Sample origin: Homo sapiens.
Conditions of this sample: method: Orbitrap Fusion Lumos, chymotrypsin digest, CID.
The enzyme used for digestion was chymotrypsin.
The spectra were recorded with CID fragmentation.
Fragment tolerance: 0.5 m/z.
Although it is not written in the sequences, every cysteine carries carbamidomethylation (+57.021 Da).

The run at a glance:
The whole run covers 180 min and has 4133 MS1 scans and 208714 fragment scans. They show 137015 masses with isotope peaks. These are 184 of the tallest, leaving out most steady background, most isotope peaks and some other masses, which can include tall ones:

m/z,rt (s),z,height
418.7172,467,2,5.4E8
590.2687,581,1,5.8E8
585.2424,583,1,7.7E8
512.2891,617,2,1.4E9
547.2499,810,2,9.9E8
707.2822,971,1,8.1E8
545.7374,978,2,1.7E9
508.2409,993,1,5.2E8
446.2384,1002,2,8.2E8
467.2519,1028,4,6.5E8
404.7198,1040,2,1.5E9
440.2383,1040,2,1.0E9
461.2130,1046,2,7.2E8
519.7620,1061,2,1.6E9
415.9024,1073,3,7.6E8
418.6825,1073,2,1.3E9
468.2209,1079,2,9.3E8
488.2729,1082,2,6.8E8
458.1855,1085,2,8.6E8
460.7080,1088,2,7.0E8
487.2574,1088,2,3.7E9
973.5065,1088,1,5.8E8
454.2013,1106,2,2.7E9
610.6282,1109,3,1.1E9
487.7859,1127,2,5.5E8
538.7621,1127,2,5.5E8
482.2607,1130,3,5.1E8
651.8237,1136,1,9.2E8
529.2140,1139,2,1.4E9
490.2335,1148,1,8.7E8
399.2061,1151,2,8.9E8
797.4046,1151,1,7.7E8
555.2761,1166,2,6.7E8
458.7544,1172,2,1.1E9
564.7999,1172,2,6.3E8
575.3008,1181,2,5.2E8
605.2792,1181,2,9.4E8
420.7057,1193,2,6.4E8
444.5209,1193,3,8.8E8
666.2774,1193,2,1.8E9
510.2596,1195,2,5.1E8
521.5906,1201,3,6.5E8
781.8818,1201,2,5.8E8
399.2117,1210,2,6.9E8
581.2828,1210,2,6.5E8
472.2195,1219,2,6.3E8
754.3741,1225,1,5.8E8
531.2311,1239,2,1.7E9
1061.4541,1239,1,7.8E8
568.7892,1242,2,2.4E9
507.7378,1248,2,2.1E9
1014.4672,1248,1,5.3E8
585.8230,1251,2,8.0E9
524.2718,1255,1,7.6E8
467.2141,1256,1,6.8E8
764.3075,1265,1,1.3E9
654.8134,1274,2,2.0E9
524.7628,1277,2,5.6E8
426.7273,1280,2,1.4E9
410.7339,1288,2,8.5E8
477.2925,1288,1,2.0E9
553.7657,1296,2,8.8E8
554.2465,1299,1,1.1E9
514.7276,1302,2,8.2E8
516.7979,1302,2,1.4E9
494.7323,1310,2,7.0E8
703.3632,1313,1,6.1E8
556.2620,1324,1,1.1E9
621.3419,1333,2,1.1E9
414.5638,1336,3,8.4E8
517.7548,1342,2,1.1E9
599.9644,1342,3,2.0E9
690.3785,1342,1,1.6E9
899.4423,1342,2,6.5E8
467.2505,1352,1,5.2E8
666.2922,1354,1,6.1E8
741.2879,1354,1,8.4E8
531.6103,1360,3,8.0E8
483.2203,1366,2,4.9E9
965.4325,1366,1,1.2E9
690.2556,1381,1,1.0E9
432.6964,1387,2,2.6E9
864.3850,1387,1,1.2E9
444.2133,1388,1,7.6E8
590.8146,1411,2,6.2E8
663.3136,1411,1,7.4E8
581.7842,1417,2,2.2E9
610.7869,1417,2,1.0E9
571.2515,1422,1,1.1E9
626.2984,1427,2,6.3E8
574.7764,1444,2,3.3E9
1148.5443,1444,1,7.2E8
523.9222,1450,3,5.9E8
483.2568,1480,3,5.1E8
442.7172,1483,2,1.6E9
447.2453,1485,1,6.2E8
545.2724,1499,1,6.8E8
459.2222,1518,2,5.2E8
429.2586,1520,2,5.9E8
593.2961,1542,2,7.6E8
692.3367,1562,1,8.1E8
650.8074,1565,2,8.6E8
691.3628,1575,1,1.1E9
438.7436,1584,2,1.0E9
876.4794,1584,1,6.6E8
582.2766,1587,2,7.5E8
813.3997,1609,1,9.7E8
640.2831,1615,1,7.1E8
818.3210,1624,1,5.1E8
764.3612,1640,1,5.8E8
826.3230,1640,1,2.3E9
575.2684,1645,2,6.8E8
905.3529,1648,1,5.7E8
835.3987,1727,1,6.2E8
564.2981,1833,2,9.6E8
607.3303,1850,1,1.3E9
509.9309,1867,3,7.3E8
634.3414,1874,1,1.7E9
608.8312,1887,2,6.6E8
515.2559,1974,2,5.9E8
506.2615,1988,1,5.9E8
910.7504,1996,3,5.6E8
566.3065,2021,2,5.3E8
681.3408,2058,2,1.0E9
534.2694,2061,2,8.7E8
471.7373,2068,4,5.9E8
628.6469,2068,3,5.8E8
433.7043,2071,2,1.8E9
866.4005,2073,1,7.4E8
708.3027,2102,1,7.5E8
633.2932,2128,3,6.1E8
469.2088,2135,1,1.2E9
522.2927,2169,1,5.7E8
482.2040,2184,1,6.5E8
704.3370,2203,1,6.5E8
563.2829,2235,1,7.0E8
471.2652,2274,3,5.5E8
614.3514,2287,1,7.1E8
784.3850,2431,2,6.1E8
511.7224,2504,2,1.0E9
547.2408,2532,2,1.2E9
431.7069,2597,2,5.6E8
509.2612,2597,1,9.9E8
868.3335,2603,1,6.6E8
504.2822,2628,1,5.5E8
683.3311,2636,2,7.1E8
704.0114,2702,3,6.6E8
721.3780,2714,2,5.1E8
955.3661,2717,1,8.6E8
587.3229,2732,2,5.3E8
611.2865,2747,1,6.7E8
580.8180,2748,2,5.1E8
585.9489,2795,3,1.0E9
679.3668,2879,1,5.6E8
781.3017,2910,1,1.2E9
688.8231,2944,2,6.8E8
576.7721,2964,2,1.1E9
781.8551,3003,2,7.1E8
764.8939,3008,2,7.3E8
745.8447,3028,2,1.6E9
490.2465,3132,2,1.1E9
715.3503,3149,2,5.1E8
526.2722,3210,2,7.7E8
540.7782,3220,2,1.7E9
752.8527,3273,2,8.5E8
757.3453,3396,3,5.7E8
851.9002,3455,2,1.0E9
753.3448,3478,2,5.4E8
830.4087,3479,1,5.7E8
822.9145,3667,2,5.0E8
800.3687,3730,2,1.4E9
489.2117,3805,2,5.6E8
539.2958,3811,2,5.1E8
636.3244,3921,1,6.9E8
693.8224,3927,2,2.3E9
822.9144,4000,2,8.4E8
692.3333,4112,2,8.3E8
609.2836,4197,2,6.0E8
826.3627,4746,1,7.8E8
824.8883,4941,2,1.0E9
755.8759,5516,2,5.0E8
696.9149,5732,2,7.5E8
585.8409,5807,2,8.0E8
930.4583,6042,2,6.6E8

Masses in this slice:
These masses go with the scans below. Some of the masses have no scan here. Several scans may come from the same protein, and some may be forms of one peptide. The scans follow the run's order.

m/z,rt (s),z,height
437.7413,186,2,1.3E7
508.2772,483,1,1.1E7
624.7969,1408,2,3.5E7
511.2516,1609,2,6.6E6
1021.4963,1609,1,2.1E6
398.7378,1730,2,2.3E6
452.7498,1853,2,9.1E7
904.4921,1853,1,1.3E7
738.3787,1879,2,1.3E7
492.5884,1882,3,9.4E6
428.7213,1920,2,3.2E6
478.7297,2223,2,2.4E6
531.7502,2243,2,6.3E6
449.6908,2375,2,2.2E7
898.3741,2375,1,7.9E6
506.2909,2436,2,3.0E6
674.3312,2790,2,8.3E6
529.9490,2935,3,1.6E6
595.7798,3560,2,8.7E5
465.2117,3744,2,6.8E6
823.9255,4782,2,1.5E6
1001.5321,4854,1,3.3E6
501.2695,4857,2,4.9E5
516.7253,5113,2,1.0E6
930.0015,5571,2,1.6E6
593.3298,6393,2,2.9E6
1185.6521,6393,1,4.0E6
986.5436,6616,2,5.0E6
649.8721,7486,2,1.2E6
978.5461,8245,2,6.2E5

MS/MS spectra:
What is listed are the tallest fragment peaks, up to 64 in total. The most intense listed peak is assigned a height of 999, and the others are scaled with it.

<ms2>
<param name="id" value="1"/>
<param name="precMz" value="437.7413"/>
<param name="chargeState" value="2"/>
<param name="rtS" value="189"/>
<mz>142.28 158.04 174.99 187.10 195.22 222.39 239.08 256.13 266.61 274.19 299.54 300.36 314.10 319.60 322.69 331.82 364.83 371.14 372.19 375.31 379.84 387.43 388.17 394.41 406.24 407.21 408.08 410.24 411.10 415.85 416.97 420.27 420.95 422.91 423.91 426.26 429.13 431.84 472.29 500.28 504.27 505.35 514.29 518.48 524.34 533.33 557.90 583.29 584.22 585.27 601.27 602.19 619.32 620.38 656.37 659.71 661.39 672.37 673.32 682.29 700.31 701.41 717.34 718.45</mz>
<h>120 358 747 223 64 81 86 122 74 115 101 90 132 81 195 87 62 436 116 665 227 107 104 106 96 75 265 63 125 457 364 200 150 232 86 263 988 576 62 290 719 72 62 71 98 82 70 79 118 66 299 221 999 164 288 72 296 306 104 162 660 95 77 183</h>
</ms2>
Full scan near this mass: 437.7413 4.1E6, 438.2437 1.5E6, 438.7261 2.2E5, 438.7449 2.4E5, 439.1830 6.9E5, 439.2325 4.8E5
First choice: VRDETVR, near certain
Peak labels: 158.04: y1-17, 174.99: y1, 239.08: b2-17, 256.13: b2, 274.19: y2, 371.14: b3, 372.19: b3 iso1, 375.31: y3, 388.17: y6^2, 472.29: a4, 500.28: b4, 504.27: y4, 505.35: y4 iso1, 583.29: b5-18, 584.22: b5-17, 601.27: b5, 619.32: y5, 620.38: y5 iso1, 682.29: b6-18, 700.31: b6, 701.41: b6 iso1

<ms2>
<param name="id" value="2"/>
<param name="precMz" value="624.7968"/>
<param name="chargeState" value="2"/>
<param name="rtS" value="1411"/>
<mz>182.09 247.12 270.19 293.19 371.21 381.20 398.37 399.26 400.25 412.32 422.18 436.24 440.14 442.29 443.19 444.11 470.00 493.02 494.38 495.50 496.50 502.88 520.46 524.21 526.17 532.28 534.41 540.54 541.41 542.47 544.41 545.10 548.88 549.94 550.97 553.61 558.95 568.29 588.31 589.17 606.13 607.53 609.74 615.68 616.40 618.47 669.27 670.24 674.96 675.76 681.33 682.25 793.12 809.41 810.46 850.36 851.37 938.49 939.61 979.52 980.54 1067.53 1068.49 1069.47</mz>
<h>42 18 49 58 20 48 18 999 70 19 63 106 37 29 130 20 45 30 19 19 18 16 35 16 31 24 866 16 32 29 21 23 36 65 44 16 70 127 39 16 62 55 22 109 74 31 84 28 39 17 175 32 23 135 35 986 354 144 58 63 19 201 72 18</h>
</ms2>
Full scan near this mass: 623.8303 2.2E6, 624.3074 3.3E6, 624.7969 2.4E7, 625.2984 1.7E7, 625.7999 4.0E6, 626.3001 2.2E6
First choice: RLEPGQQEEY, near certain
Peak labels: 182.09: y1, 270.19: b2, 293.19: y2-18, 371.21: a3, 381.20: b3-18, 399.26: b3, 400.25: b3 iso1, 422.18: y3-18, 440.14: y3, 534.41: b9^2, 568.29: y4, 615.68: precursor-18^2, 681.33: b6, 682.25: b6 iso1, 809.41: b7, 810.46: b7 iso1, 850.36: y7, 851.37: y7 iso1, 938.49: b8, 939.61: b8 iso1, 979.52: y8, 980.54: y8 iso1, 1067.53: b9, 1068.49: b9 iso1

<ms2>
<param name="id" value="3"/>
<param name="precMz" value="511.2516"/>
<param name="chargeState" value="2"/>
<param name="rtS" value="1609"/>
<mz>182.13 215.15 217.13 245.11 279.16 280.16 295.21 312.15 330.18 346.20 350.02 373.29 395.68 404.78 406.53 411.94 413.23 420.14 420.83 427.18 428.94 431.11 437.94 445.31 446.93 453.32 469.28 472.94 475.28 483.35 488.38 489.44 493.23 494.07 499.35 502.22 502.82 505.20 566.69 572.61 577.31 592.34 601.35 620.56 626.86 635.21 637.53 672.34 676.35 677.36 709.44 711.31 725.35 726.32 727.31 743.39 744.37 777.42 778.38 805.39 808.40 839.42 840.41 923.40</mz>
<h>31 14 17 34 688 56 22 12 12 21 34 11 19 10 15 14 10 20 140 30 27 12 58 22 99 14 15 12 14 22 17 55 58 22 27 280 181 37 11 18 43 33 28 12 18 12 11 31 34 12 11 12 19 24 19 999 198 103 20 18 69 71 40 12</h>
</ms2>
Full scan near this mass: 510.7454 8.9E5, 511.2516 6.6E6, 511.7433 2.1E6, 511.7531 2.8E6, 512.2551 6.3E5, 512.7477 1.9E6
First choice: DETVRAAPY, near certain
Peak labels: 182.13: y1, 245.11: b2, 279.16: y2, 346.20: b3, 420.83: b8^2, 427.18: b4-18, 502.22: precursor-18^2, 577.31: y5, 601.35: b5, 672.34: b6, 676.35: y6, 677.36: y6 iso1, 726.32: b7-17, 743.39: b7, 744.37: b7 iso1, 777.42: y7, 778.38: y7 iso1, 840.41: b8

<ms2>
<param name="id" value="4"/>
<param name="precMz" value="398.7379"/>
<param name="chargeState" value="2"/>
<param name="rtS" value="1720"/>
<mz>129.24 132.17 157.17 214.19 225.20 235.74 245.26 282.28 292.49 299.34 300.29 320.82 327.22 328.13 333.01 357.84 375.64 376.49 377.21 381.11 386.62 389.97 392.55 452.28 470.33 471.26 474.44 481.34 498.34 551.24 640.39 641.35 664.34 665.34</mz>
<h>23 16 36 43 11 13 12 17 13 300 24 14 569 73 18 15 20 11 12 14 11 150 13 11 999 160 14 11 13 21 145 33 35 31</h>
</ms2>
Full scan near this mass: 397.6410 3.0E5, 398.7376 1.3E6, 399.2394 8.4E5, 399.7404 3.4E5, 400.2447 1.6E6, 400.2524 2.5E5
First choice: GVGLPTPR, likely
Peak labels: 129.24: a2, 214.19: b3, 327.22: b4, 389.97: precursor-18^2, 470.33: y4, 471.26: y4 iso1, 640.39: y6, 641.35: y6 iso1

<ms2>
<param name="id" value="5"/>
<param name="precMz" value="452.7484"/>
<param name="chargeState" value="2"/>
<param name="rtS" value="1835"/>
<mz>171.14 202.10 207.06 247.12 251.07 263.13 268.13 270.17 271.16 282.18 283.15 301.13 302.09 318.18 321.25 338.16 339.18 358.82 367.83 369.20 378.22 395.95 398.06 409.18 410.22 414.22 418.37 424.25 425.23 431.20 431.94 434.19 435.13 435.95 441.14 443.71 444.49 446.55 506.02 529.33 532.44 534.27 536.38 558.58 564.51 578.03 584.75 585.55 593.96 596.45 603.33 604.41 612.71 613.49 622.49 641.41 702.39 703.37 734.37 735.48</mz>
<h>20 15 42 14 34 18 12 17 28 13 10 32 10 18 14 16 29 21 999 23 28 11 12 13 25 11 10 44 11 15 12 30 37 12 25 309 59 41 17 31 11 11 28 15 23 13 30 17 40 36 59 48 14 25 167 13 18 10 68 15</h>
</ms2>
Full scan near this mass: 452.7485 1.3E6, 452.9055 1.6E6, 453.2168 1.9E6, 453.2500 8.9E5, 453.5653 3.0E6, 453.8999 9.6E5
First choice: GLPTPRTY, near certain
Peak labels: 171.14: b2, 367.83: y6^2, 369.20: b4, 443.71: precursor-18^2, 536.38: y4, 622.49: b6, 734.37: y6, 735.48: y6 iso1

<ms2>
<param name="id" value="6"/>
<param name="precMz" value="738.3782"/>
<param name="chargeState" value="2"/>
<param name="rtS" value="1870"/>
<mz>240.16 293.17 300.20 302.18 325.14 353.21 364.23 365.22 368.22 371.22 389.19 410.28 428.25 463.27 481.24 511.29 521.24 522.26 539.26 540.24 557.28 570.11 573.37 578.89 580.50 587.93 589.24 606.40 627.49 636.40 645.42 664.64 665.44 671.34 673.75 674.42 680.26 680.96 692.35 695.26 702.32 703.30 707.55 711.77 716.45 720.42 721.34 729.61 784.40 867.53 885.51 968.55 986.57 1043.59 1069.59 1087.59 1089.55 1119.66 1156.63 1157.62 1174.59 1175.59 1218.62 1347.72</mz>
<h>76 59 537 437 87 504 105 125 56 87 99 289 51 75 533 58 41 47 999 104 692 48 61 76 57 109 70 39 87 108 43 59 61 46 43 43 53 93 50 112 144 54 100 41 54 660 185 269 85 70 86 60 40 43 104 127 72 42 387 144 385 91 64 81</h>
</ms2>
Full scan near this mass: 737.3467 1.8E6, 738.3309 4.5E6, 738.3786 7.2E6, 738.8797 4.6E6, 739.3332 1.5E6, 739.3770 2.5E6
First choice: KEEQRITTTSPW, near certain
Peak labels: 240.16: b2-18, 302.18: y2, 371.22: y3-18, 389.19: y3, 481.24: y8^2, 573.37: y5-18, 587.93: b10^2, 636.40: b11^2, 671.34: b5, 692.35: y6, 729.61: precursor-18^2, 784.40: b6, 867.53: b7-18, 885.51: b7, 968.55: b8-18, 986.57: b8, 1069.59: b9-18, 1087.59: b9, 1089.55: y9, 1156.63: b10-18, 1174.59: b10, 1175.59: b10 iso1, 1218.62: y10, 1347.72: y11

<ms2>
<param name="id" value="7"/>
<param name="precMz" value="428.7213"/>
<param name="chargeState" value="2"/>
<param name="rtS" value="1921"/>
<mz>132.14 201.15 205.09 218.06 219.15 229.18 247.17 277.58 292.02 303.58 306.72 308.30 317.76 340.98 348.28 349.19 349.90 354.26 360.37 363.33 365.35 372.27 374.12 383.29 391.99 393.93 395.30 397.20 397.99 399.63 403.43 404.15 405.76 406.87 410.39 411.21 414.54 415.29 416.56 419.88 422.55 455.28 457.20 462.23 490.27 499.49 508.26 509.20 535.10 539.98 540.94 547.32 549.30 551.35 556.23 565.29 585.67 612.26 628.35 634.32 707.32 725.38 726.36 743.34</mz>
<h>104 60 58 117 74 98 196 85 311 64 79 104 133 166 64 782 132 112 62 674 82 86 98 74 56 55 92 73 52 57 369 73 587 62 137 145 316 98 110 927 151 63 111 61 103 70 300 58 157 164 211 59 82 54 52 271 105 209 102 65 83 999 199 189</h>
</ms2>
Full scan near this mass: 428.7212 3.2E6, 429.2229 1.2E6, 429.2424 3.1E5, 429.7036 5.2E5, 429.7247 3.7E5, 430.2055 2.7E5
First choice: IGHSLGCL, very likely
Peak labels: 132.14: y1, 292.02: y2, 308.30: b3, 349.19: y3, 363.33: b7^2 or y7-18^2, 372.27: y7^2, 395.30: b4, 419.88: precursor-18^2, 462.23: y4, 490.27: b5-18, 508.26: b5, 509.20: b5 iso1, 547.32: b6-18, 549.30: y5, 565.29: b6, 707.32: b7-18, 725.38: b7, 726.36: b7 iso1, 743.34: y7

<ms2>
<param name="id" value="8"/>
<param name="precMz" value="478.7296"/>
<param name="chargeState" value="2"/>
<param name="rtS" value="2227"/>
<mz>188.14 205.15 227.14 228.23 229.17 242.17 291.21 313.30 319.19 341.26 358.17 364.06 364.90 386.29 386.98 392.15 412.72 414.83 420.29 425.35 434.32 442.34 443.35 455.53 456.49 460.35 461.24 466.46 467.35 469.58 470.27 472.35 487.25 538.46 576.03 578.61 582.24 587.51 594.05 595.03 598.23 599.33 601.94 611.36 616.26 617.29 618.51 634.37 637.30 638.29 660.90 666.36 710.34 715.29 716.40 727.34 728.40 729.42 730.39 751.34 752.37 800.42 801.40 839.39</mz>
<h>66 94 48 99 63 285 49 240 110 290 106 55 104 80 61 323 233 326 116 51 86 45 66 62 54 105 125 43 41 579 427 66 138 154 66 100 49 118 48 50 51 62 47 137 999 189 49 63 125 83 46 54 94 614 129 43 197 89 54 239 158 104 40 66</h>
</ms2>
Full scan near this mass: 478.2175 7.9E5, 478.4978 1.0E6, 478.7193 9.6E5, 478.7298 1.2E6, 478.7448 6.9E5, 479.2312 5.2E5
First choice: AGLVEEMHA, near certain
Peak labels: 227.14: y2, 242.17: b3, 341.26: b4, 358.17: y3, 414.83: y7^2, 434.32: b8^2 or y8-18^2, 443.35: y8^2, 469.58: precursor-18^2, 487.25: y4, 598.23: y5-18, 599.33: b6, 616.26: y5, 617.29: y5 iso1, 715.29: y6, 716.40: y6 iso1, 730.39: b7, 839.39: a8

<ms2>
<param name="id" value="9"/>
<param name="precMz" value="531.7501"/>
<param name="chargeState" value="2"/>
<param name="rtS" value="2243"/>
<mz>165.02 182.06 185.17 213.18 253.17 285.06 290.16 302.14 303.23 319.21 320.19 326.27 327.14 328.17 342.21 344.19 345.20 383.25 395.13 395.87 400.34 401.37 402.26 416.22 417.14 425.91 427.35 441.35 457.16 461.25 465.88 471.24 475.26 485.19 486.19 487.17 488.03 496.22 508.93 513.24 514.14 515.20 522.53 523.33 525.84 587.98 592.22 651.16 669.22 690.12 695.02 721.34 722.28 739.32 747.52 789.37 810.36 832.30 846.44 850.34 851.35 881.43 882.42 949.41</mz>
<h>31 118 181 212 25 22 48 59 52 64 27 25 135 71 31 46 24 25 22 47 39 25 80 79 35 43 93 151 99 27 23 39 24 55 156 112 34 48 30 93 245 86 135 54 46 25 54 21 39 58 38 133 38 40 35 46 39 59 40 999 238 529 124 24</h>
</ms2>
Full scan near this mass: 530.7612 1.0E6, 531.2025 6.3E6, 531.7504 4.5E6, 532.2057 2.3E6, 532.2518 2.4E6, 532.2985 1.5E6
First choice: LVEEMHAAY, near certain
Peak labels: 182.06: y1, 185.17: a2, 213.18: b2, 253.17: y2, 342.21: b3, 441.35: b8^2, 461.25: y4, 471.24: b4, 475.26: y8^2, 522.53: precursor-18^2, 592.22: y5, 721.34: y6, 722.28: y6 iso1, 739.32: b6, 810.36: b7, 832.30: y7-18, 850.34: y7, 851.35: y7 iso1, 881.43: b8, 882.42: b8 iso1, 949.41: y8

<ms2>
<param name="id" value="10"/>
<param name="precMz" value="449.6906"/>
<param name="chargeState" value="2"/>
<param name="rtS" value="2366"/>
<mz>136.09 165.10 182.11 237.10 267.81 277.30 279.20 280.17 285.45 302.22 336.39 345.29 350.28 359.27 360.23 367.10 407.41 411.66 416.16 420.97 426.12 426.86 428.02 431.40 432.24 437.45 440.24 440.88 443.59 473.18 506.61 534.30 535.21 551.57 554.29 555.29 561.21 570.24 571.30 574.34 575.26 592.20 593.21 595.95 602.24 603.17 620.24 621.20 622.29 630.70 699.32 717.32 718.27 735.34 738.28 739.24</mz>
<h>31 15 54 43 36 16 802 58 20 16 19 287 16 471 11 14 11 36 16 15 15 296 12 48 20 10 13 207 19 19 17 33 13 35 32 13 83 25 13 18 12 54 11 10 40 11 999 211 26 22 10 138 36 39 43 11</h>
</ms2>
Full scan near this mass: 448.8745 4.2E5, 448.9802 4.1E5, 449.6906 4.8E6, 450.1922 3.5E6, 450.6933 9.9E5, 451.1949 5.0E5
First choice: YDHGFPY, near certain
Peak labels: 182.11: y1, 279.20: y2, 359.27: b6^2 or y6-18^2, 440.88: precursor-18^2, 602.24: b5-18, 603.17: b5-18 iso1, 620.24: y5 or b5, 717.32: b6, 718.27: b6 iso1, 735.34: y6

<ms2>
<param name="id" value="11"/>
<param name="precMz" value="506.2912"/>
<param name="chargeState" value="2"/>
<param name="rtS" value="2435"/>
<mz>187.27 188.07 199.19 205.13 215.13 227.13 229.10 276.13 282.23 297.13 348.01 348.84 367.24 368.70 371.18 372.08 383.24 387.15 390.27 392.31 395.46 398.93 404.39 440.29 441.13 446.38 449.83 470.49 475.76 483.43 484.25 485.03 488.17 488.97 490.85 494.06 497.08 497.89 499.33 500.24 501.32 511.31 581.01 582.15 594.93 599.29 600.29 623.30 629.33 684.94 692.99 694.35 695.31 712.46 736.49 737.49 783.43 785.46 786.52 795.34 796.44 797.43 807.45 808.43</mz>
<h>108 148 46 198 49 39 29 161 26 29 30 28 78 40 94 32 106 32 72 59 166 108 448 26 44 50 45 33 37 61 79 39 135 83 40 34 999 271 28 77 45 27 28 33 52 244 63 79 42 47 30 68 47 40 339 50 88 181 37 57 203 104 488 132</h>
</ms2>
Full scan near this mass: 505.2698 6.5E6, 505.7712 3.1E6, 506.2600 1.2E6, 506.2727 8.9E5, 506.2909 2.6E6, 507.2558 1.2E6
First choice: LLRQPQAW, near certain
Peak labels: 188.07: y1-17, 199.19: a2, 205.13: y1, 227.13: b2, 276.13: y2, 383.24: b3, 387.15: y3-17, 404.39: b7^2 or y3, 484.25: y4-17, 497.08: precursor-18^2, 511.31: b4, 629.33: y5, 736.49: b6, 737.49: b6 iso1, 785.46: y6, 786.52: y6 iso1, 807.45: b7, 808.43: b7 iso1

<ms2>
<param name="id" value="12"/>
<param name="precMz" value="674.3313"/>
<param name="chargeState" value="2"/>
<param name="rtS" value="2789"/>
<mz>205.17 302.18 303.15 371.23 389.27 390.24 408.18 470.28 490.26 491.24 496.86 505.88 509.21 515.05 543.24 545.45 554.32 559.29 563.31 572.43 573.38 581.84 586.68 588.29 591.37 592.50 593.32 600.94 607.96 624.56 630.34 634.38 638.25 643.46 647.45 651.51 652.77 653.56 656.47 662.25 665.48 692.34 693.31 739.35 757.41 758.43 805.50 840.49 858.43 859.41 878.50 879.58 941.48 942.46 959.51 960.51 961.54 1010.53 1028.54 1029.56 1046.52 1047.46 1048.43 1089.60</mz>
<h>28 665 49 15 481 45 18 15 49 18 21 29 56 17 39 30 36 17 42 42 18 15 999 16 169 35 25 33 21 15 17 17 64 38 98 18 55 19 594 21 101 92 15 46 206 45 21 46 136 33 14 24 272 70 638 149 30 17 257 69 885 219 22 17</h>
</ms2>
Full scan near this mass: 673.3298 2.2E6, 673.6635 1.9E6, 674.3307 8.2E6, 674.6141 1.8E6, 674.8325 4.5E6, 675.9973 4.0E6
Relative to scan 6, this peptide measures about 128.09 Da lighter. Shared peaks include scan 6's y2, y3 and y6. Moved by the same mass: that scan's b5 to 543.24 (b4 here), b6 to 656.47 (b5 here), b7 to 757.41 (b6 here), b8 to 858.43 (b7 here), b9 to 959.51 (b8 here).
First choice: EEQRITTTSPW, near certain
Peak labels: 205.17: y1, 302.18: y2, 389.27: y3, 390.24: y3 iso1, 490.26: y4, 491.24: y4 iso1, 543.24: b4, 545.45: y9^2, 591.37: y5, 592.50: y5 iso1, 656.47: b5, 665.48: precursor-18^2, 692.34: y6, 693.31: y6 iso1, 739.35: b6-18, 757.41: b6, 758.43: b6 iso1, 805.50: y7, 840.49: b7-18, 858.43: b7, 859.41: b7 iso1, 941.48: b8-18, 959.51: b8, 960.51: b8 iso1, 1028.54: b9-18, 1046.52: b9, 1047.46: b9 iso1

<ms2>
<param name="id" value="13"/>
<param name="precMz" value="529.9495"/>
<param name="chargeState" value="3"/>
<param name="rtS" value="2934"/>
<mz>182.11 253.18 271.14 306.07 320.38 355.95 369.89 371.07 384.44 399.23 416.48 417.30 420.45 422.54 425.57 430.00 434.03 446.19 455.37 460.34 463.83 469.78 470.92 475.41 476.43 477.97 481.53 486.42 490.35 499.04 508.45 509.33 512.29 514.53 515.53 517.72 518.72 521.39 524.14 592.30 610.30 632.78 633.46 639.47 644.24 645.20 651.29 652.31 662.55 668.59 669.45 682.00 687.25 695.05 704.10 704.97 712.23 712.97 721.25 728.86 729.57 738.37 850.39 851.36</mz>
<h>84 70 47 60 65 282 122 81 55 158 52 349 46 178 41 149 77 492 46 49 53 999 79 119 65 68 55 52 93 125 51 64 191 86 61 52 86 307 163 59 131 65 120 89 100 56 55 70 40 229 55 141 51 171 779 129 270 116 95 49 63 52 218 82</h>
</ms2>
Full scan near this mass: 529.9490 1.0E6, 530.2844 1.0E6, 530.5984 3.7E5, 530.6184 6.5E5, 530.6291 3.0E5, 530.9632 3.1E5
Relative to scan 9, this peptide measures about 525.34 Da heavier. Shared peaks include scan 9's y1, y2, y5, y6, y7 and y8^2. Shifted by that mass, divided by the ion's charge: scan 9's b8^2 to 704.10 (b13^2 here).
First choice: RKLAGLVEEMHAAY, near certain
Peak labels: 182.11: y1, 253.18: y2, 369.89: b7^2, 422.54: b11^3, 446.19: b12^3, 469.78: b13^3, 475.41: y8^2, 499.04: b9^2, 508.45: b5-18, 509.33: b5-17, 524.14: precursor-18^3, 592.30: y5, 639.47: b6, 652.31: y12^2, 668.59: b12^2, 695.05: b13-18^2, 704.10: b13^2, 721.25: y6, 850.39: y7, 851.36: y7 iso1

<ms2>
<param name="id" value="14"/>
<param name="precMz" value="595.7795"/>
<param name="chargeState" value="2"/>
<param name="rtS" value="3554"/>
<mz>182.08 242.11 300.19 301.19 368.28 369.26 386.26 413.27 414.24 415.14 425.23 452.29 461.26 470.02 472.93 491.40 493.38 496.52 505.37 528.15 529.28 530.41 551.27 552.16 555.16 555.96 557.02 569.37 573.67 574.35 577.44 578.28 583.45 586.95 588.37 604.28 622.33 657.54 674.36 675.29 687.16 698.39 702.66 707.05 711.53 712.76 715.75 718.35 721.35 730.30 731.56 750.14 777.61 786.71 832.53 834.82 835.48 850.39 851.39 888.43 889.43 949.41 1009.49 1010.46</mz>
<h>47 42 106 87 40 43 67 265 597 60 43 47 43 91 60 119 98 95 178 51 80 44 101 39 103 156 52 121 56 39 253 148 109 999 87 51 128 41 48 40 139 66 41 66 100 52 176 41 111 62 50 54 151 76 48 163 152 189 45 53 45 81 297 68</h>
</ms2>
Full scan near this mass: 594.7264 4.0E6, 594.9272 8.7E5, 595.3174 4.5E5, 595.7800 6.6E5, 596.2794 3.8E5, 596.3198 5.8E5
Relative to scan 9, this peptide measures about 128.06 Da heavier. Shared peaks include scan 9's y1, y4, y6, y7 and y8. Moved by the same mass, divided by the ion's charge: that scan's b8 to 1009.49 (b10 here), b8^2 to 505.37 (b10^2 here).
First choice: AGLVEEMHAAY, near certain
Peak labels: 182.08: y1, 242.11: b3, 452.29: b5-18, 461.26: y4, 470.02: b9^2 or b5, 505.37: b10^2, 586.95: precursor-18^2, 721.35: y6, 730.30: b7, 850.39: y7, 851.39: y7 iso1, 949.41: y8, 1009.49: b10, 1010.46: b10 iso1

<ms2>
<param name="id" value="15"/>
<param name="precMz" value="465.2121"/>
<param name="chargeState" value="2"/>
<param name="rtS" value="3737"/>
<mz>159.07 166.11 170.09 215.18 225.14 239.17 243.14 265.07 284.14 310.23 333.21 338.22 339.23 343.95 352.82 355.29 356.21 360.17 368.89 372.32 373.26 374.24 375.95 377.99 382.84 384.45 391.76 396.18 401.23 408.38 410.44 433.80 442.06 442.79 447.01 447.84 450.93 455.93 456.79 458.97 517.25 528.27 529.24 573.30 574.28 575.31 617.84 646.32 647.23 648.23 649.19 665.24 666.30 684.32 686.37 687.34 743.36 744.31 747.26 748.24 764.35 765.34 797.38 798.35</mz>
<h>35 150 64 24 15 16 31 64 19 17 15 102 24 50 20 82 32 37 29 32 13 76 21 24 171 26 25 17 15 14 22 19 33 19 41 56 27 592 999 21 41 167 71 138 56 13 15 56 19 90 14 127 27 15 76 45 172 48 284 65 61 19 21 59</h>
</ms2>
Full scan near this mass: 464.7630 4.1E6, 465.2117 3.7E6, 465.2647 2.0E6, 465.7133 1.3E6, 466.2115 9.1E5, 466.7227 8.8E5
First choice: WPEDHVF, near certain
Peak labels: 166.11: y1, 382.84: b6^2, 455.93: precursor-18^2, 517.25: y4, 528.27: b4, 529.24: b4 iso1, 646.32: y5, 648.23: b5-17, 649.19: b5-17 iso1, 665.24: b5, 666.30: b5 iso1, 743.36: y6, 744.31: y6 iso1, 764.35: b6, 765.34: b6 iso1

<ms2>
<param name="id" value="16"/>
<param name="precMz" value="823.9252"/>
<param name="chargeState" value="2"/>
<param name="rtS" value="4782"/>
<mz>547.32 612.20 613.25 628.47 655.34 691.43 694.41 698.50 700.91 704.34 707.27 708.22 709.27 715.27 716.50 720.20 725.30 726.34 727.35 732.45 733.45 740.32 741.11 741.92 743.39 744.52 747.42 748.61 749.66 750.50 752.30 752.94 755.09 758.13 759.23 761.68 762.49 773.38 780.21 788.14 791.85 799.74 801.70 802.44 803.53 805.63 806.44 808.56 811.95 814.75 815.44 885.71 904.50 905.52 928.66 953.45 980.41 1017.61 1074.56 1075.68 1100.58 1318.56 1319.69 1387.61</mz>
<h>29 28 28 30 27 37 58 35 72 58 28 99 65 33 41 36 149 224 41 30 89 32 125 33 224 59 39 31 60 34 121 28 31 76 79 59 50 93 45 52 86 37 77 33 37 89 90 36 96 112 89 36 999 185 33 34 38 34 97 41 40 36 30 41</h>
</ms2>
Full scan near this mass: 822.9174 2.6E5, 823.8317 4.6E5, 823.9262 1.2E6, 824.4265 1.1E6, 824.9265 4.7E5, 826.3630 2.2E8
First choice: ASGDNQGIPIM(ox)SSIKL, near certain
Peak labels: 547.32: y5, 612.20: b7-18, 694.41: y6, 725.30: b8-18, 726.34: b8-17, 727.35: b8-17 iso1, 743.39: b8, 744.52: b8 iso1, 814.75: precursor-18^2, 904.50: y8, 905.52: y8 iso1, 953.45: b10, 1017.61: y9, 1074.56: y10, 1075.68: y10 iso1, 1100.58: b11, 1387.61: b14

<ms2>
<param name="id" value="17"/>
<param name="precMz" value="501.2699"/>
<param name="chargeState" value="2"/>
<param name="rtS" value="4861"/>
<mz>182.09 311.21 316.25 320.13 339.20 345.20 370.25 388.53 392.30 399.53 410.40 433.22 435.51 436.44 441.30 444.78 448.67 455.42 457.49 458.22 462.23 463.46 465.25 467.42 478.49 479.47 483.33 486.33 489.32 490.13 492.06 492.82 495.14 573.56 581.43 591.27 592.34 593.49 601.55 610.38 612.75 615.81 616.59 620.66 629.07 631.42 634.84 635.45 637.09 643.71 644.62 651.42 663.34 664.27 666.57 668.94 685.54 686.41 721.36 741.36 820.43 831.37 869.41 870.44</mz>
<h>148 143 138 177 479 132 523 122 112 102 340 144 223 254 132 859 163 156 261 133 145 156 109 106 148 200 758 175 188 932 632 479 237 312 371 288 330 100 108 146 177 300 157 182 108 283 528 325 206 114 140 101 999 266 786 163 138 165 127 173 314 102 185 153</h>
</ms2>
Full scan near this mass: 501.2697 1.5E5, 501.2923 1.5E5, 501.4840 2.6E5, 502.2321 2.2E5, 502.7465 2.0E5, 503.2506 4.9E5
First choice: GLPAPGVEVY, near certain
Peak labels: 182.09: y1, 311.21: a4, 339.20: b4, 492.06: precursor-18^2, 592.34: b7, 593.49: b7 iso1, 663.34: y6, 664.27: y6 iso1, 721.36: b8, 820.43: b9, 831.37: y8

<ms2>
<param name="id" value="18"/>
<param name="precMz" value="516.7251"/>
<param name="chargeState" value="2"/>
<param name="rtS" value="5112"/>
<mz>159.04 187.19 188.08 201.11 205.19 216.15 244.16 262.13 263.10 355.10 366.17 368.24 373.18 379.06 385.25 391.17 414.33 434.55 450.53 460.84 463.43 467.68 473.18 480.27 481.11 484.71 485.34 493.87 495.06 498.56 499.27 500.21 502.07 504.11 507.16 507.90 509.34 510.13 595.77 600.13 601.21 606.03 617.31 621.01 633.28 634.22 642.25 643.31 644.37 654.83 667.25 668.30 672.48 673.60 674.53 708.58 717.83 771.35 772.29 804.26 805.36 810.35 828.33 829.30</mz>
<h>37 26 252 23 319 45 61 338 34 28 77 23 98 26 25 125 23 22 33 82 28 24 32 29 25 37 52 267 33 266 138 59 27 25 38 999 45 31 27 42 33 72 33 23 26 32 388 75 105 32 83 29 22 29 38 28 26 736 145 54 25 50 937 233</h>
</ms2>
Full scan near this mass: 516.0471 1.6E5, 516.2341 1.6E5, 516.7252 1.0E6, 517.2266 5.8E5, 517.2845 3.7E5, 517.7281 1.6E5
First choice: DLHFEEGW, near certain
Peak labels: 159.04: immonium W, 188.08: y1-17, 201.11: a2, 205.19: y1, 244.16: y2-18, 262.13: y2, 366.17: b3, 373.18: y3-18, 391.17: y3, 507.90: precursor-18^2, 642.25: b5, 643.31: b5 iso1, 667.25: y5, 668.30: y5 iso1, 771.35: b6, 772.29: b6 iso1, 804.26: y6, 805.36: y6 iso1, 810.35: b7-18, 828.33: b7, 829.30: b7 iso1

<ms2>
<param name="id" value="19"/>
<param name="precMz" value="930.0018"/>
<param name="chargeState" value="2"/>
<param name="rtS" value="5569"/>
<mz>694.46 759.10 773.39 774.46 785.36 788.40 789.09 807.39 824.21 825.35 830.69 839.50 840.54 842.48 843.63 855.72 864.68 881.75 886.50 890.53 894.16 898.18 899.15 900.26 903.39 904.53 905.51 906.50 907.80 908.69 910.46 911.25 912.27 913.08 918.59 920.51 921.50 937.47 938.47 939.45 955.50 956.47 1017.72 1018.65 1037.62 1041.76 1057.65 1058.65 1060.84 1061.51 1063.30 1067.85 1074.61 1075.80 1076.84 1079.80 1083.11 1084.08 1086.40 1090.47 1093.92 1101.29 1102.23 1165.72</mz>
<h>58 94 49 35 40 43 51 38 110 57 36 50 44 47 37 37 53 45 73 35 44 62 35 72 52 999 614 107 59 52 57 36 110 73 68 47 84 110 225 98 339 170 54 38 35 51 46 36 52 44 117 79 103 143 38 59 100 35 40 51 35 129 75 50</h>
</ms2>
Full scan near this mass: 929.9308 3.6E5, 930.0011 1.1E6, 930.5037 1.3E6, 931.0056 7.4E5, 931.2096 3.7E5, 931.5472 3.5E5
Compared with scan 16, this peptide measures about 212.15 Da heavier. Recurring here: scan 16's y6, y8 and y10. Moved by the same mass: that scan's b8 to 955.50 (b10 here), b10 to 1165.72 (b12 here).
First choice: VLASGDNQGIPIM(ox)SSIKL, very likely
Peak labels: 694.46: y6, 785.36: b8, 807.39: y7, 824.21: y16^2 or b9-18, 842.48: b9, 904.53: y8, 905.51: y8 iso1, 937.47: b10-18, 938.47: b10-17, 939.45: b10-17 iso1, 955.50: b10, 956.47: b10 iso1, 1074.61: y10, 1165.72: b12

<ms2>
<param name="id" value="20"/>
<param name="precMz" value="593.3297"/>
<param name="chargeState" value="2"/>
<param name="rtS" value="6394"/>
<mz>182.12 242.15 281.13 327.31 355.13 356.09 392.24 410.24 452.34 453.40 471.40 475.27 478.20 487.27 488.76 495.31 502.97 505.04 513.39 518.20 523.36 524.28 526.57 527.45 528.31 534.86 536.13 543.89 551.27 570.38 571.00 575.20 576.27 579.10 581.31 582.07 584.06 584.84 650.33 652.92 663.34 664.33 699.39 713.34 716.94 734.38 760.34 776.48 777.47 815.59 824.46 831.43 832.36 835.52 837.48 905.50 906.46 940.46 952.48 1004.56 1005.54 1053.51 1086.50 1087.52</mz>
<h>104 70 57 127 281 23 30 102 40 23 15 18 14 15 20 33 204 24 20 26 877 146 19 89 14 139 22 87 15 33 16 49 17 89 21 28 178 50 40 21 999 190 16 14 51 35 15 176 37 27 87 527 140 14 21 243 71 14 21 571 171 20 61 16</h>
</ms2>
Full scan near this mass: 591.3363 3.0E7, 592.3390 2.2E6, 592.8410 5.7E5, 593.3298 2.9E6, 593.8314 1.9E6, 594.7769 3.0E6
Relative to scan 17, the neutral mass is about 184.12 Da heavier. Recurring here: scan 17's y1, y6 and y8. Shifted by that mass: that scan's b4 to 523.36 (b6 here), b7 to 776.48 (b9 here), b8 to 905.50 (b10 here), b9 to 1004.56 (b11 here).
First choice: LAGLPAPGVEVY, near certain
Peak labels: 182.12: y1, 242.15: b3, 281.13: y2, 327.31: a4, 355.13: b4, 356.09: b4 iso1, 392.24: y3-18, 410.24: y3, 452.34: b5, 495.31: a6, 523.36: b6, 524.28: b6 iso1, 663.34: y6, 664.33: y6 iso1, 734.38: y7, 776.48: b9, 777.47: b9 iso1, 831.43: y8, 832.36: y8 iso1, 905.50: b10, 906.46: b10 iso1, 1004.56: b11, 1005.54: b11 iso1

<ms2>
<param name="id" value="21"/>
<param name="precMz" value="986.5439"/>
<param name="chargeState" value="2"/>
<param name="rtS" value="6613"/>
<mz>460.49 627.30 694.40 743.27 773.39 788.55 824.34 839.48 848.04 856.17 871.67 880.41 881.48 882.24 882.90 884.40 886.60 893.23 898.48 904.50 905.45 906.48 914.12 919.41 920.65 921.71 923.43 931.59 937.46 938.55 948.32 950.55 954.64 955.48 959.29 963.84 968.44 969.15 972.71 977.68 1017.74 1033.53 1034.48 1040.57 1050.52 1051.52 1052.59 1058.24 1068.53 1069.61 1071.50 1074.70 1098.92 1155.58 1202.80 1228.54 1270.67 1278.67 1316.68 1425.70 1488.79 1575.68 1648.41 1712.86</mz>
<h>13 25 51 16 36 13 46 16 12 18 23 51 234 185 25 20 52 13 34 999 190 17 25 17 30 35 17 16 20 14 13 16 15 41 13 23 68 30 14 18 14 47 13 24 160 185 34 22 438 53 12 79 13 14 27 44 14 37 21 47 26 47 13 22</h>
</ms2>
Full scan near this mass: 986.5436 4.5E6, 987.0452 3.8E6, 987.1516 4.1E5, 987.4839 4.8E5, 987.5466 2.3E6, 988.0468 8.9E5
Against scan 19, the neutral mass is about 113.08 Da heavier. Recurring here: that scan's y6, y8 and y10. Moved by the same mass: scan 19's b8 to 898.48 (b9 here), b9 to 955.48 (b10 here), b10 to 1068.53 (b11 here), b12 to 1278.67 (b13 here).
First choice: LVLASGDNQGIPIM(ox)SSIKL, near certain
Peak labels: 694.40: y6, 881.48: b9-17, 886.60: y8-18, 898.48: b9, 904.50: y8, 905.45: y8 iso1, 937.46: b10-18, 938.55: b10-18 iso1, 955.48: b10, 1040.57: a11, 1050.52: b11-18, 1051.52: b11-17, 1052.59: b11-17 iso1, 1068.53: b11, 1069.61: b11 iso1, 1074.70: y10, 1202.80: y11, 1278.67: b13, 1316.68: y12, 1425.70: b14, 1488.79: y14, 1575.68: y15, 1712.86: b17

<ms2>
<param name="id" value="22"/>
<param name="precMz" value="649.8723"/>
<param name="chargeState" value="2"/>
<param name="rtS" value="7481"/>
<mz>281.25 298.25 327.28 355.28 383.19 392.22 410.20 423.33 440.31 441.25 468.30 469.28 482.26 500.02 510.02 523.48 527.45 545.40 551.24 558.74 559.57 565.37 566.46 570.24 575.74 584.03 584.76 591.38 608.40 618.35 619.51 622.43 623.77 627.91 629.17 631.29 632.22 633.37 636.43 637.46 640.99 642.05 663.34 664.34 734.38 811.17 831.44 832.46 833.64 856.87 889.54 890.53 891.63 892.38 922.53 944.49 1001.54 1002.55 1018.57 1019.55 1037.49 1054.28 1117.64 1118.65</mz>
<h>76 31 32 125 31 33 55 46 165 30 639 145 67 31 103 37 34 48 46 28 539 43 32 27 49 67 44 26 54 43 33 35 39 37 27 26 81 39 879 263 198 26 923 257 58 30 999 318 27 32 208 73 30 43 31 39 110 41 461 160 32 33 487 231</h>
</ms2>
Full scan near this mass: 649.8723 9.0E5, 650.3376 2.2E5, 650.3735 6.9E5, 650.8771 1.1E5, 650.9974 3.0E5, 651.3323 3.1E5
Compared with scan 20, this peptide measures about 113.09 Da heavier. The peaks in common include scan 20's y2, y3, y6, y7 and y8. Shifted by that mass: that scan's b3 to 355.28 (b4 here), b4 to 468.30 (b5 here), b5 to 565.37 (b6 here), b6 to 636.43 (b7 here), b9 to 889.54 (b10 here).
First choice: LLAGLPAPGVEVY, near certain
Peak labels: 281.25: y2, 298.25: b3, 327.28: a4, 355.28: b4, 392.22: y3-18, 410.20: y3, 440.31: a5, 468.30: b5, 469.28: b5 iso1, 565.37: b6, 608.40: a7, 618.35: b7-18, 636.43: b7, 637.46: b7 iso1, 640.99: precursor-18^2, 663.34: y6, 664.34: y6 iso1, 734.38: y7, 831.44: y8, 832.46: y8 iso1, 889.54: b10, 890.53: b10 iso1, 944.49: y9, 1001.54: y10, 1002.55: y10 iso1, 1018.57: b11, 1019.55: b11 iso1, 1117.64: b12, 1118.65: b12 iso1

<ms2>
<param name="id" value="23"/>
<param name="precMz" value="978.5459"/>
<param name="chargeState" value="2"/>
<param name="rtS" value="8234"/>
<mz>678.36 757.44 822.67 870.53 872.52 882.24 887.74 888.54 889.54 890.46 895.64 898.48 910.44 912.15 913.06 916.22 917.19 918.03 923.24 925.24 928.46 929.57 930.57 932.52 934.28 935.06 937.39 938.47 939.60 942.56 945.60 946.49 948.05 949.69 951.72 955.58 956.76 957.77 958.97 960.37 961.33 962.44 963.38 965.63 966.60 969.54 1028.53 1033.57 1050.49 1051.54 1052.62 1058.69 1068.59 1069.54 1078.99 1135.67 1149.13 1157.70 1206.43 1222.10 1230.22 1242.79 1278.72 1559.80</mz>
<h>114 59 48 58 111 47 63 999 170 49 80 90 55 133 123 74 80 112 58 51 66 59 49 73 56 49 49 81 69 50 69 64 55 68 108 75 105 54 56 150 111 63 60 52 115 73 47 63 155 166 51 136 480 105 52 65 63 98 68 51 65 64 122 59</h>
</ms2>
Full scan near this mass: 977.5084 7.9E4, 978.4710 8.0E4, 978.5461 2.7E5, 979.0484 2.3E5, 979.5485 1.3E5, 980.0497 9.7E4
Compared with scan 21, the neutral mass is about 16.00 Da lighter. Shared peaks include scan 21's b9, b10, b11 and b13. Moved by the same mass: that scan's y6 to 678.36, y8 to 888.54, y10 to 1058.69, y15 to 1559.80.
First choice: LVLASGDNQGIPIMSSIKL, very likely
Peak labels: 678.36: y6, 872.52: y17^2, 888.54: y8, 889.54: y8 iso1, 898.48: b9, 938.47: b10-17, 955.58: b10, 969.54: precursor-18^2, 1050.49: b11-18, 1051.54: b11-17, 1052.62: b11-17 iso1, 1058.69: y10, 1068.59: b11, 1069.54: b11 iso1, 1278.72: b13, 1559.80: y15

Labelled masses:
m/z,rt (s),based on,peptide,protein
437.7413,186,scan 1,VRDETVR,LCAT
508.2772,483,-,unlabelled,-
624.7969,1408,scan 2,RLEPGQQEEY,LCAT
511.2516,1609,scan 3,DETVRAAPY,LCAT
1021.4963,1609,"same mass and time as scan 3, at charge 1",DETVRAAPY,LCAT
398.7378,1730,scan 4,GVGLPTPR (uncertain),"LCAT, if the peptide is right"
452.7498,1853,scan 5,GLPTPRTY,LCAT
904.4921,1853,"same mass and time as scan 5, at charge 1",GLPTPRTY,LCAT
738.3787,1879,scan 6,KEEQRITTTSPW,LCAT
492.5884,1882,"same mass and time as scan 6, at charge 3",KEEQRITTTSPW,LCAT
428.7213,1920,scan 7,IGHSLGCL,LCAT
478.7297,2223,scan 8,AGLVEEMHA,LCAT
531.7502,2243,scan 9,LVEEMHAAY,LCAT
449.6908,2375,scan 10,YDHGFPY,LCAT
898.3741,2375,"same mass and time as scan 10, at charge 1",YDHGFPY,LCAT
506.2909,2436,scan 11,LLRQPQAW,LCAT
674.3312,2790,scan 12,EEQRITTTSPW,LCAT
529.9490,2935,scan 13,RKLAGLVEEMHAAY,LCAT
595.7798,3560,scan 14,AGLVEEMHAAY,LCAT
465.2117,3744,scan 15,WPEDHVF,LCAT
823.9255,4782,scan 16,ASGDNQGIPIM(ox)SSIKL,LCAT
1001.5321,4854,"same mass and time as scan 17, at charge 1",GLPAPGVEVY,LCAT
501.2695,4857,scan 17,GLPAPGVEVY,LCAT
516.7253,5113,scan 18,DLHFEEGW,LCAT
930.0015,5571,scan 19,VLASGDNQGIPIM(ox)SSIKL,LCAT
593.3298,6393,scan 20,LAGLPAPGVEVY,LCAT
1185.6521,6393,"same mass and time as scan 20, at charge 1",LAGLPAPGVEVY,LCAT
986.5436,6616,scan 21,LVLASGDNQGIPIM(ox)SSIKL,LCAT
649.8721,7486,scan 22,LLAGLPAPGVEVY,LCAT
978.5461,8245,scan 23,LVLASGDNQGIPIMSSIKL,LCAT

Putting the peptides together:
- Scans 1, 2, 3, 5, 6, 7, 8, 9, 10, 11, 12, 13, 14, 15, 16, 17, 18, 19, 20, 21, 22 and 23: 21 peptides of Phosphatidylcholine-sterol acyltransferase (LCAT, P04180). These scans cover residues 158-168, 171-180, 182-195, 202-209, 215-222, 245-275, 283-289, 308-315, 324-336, 342-349 and 351-357 of its 440 residues. Scan 4 may belong here too.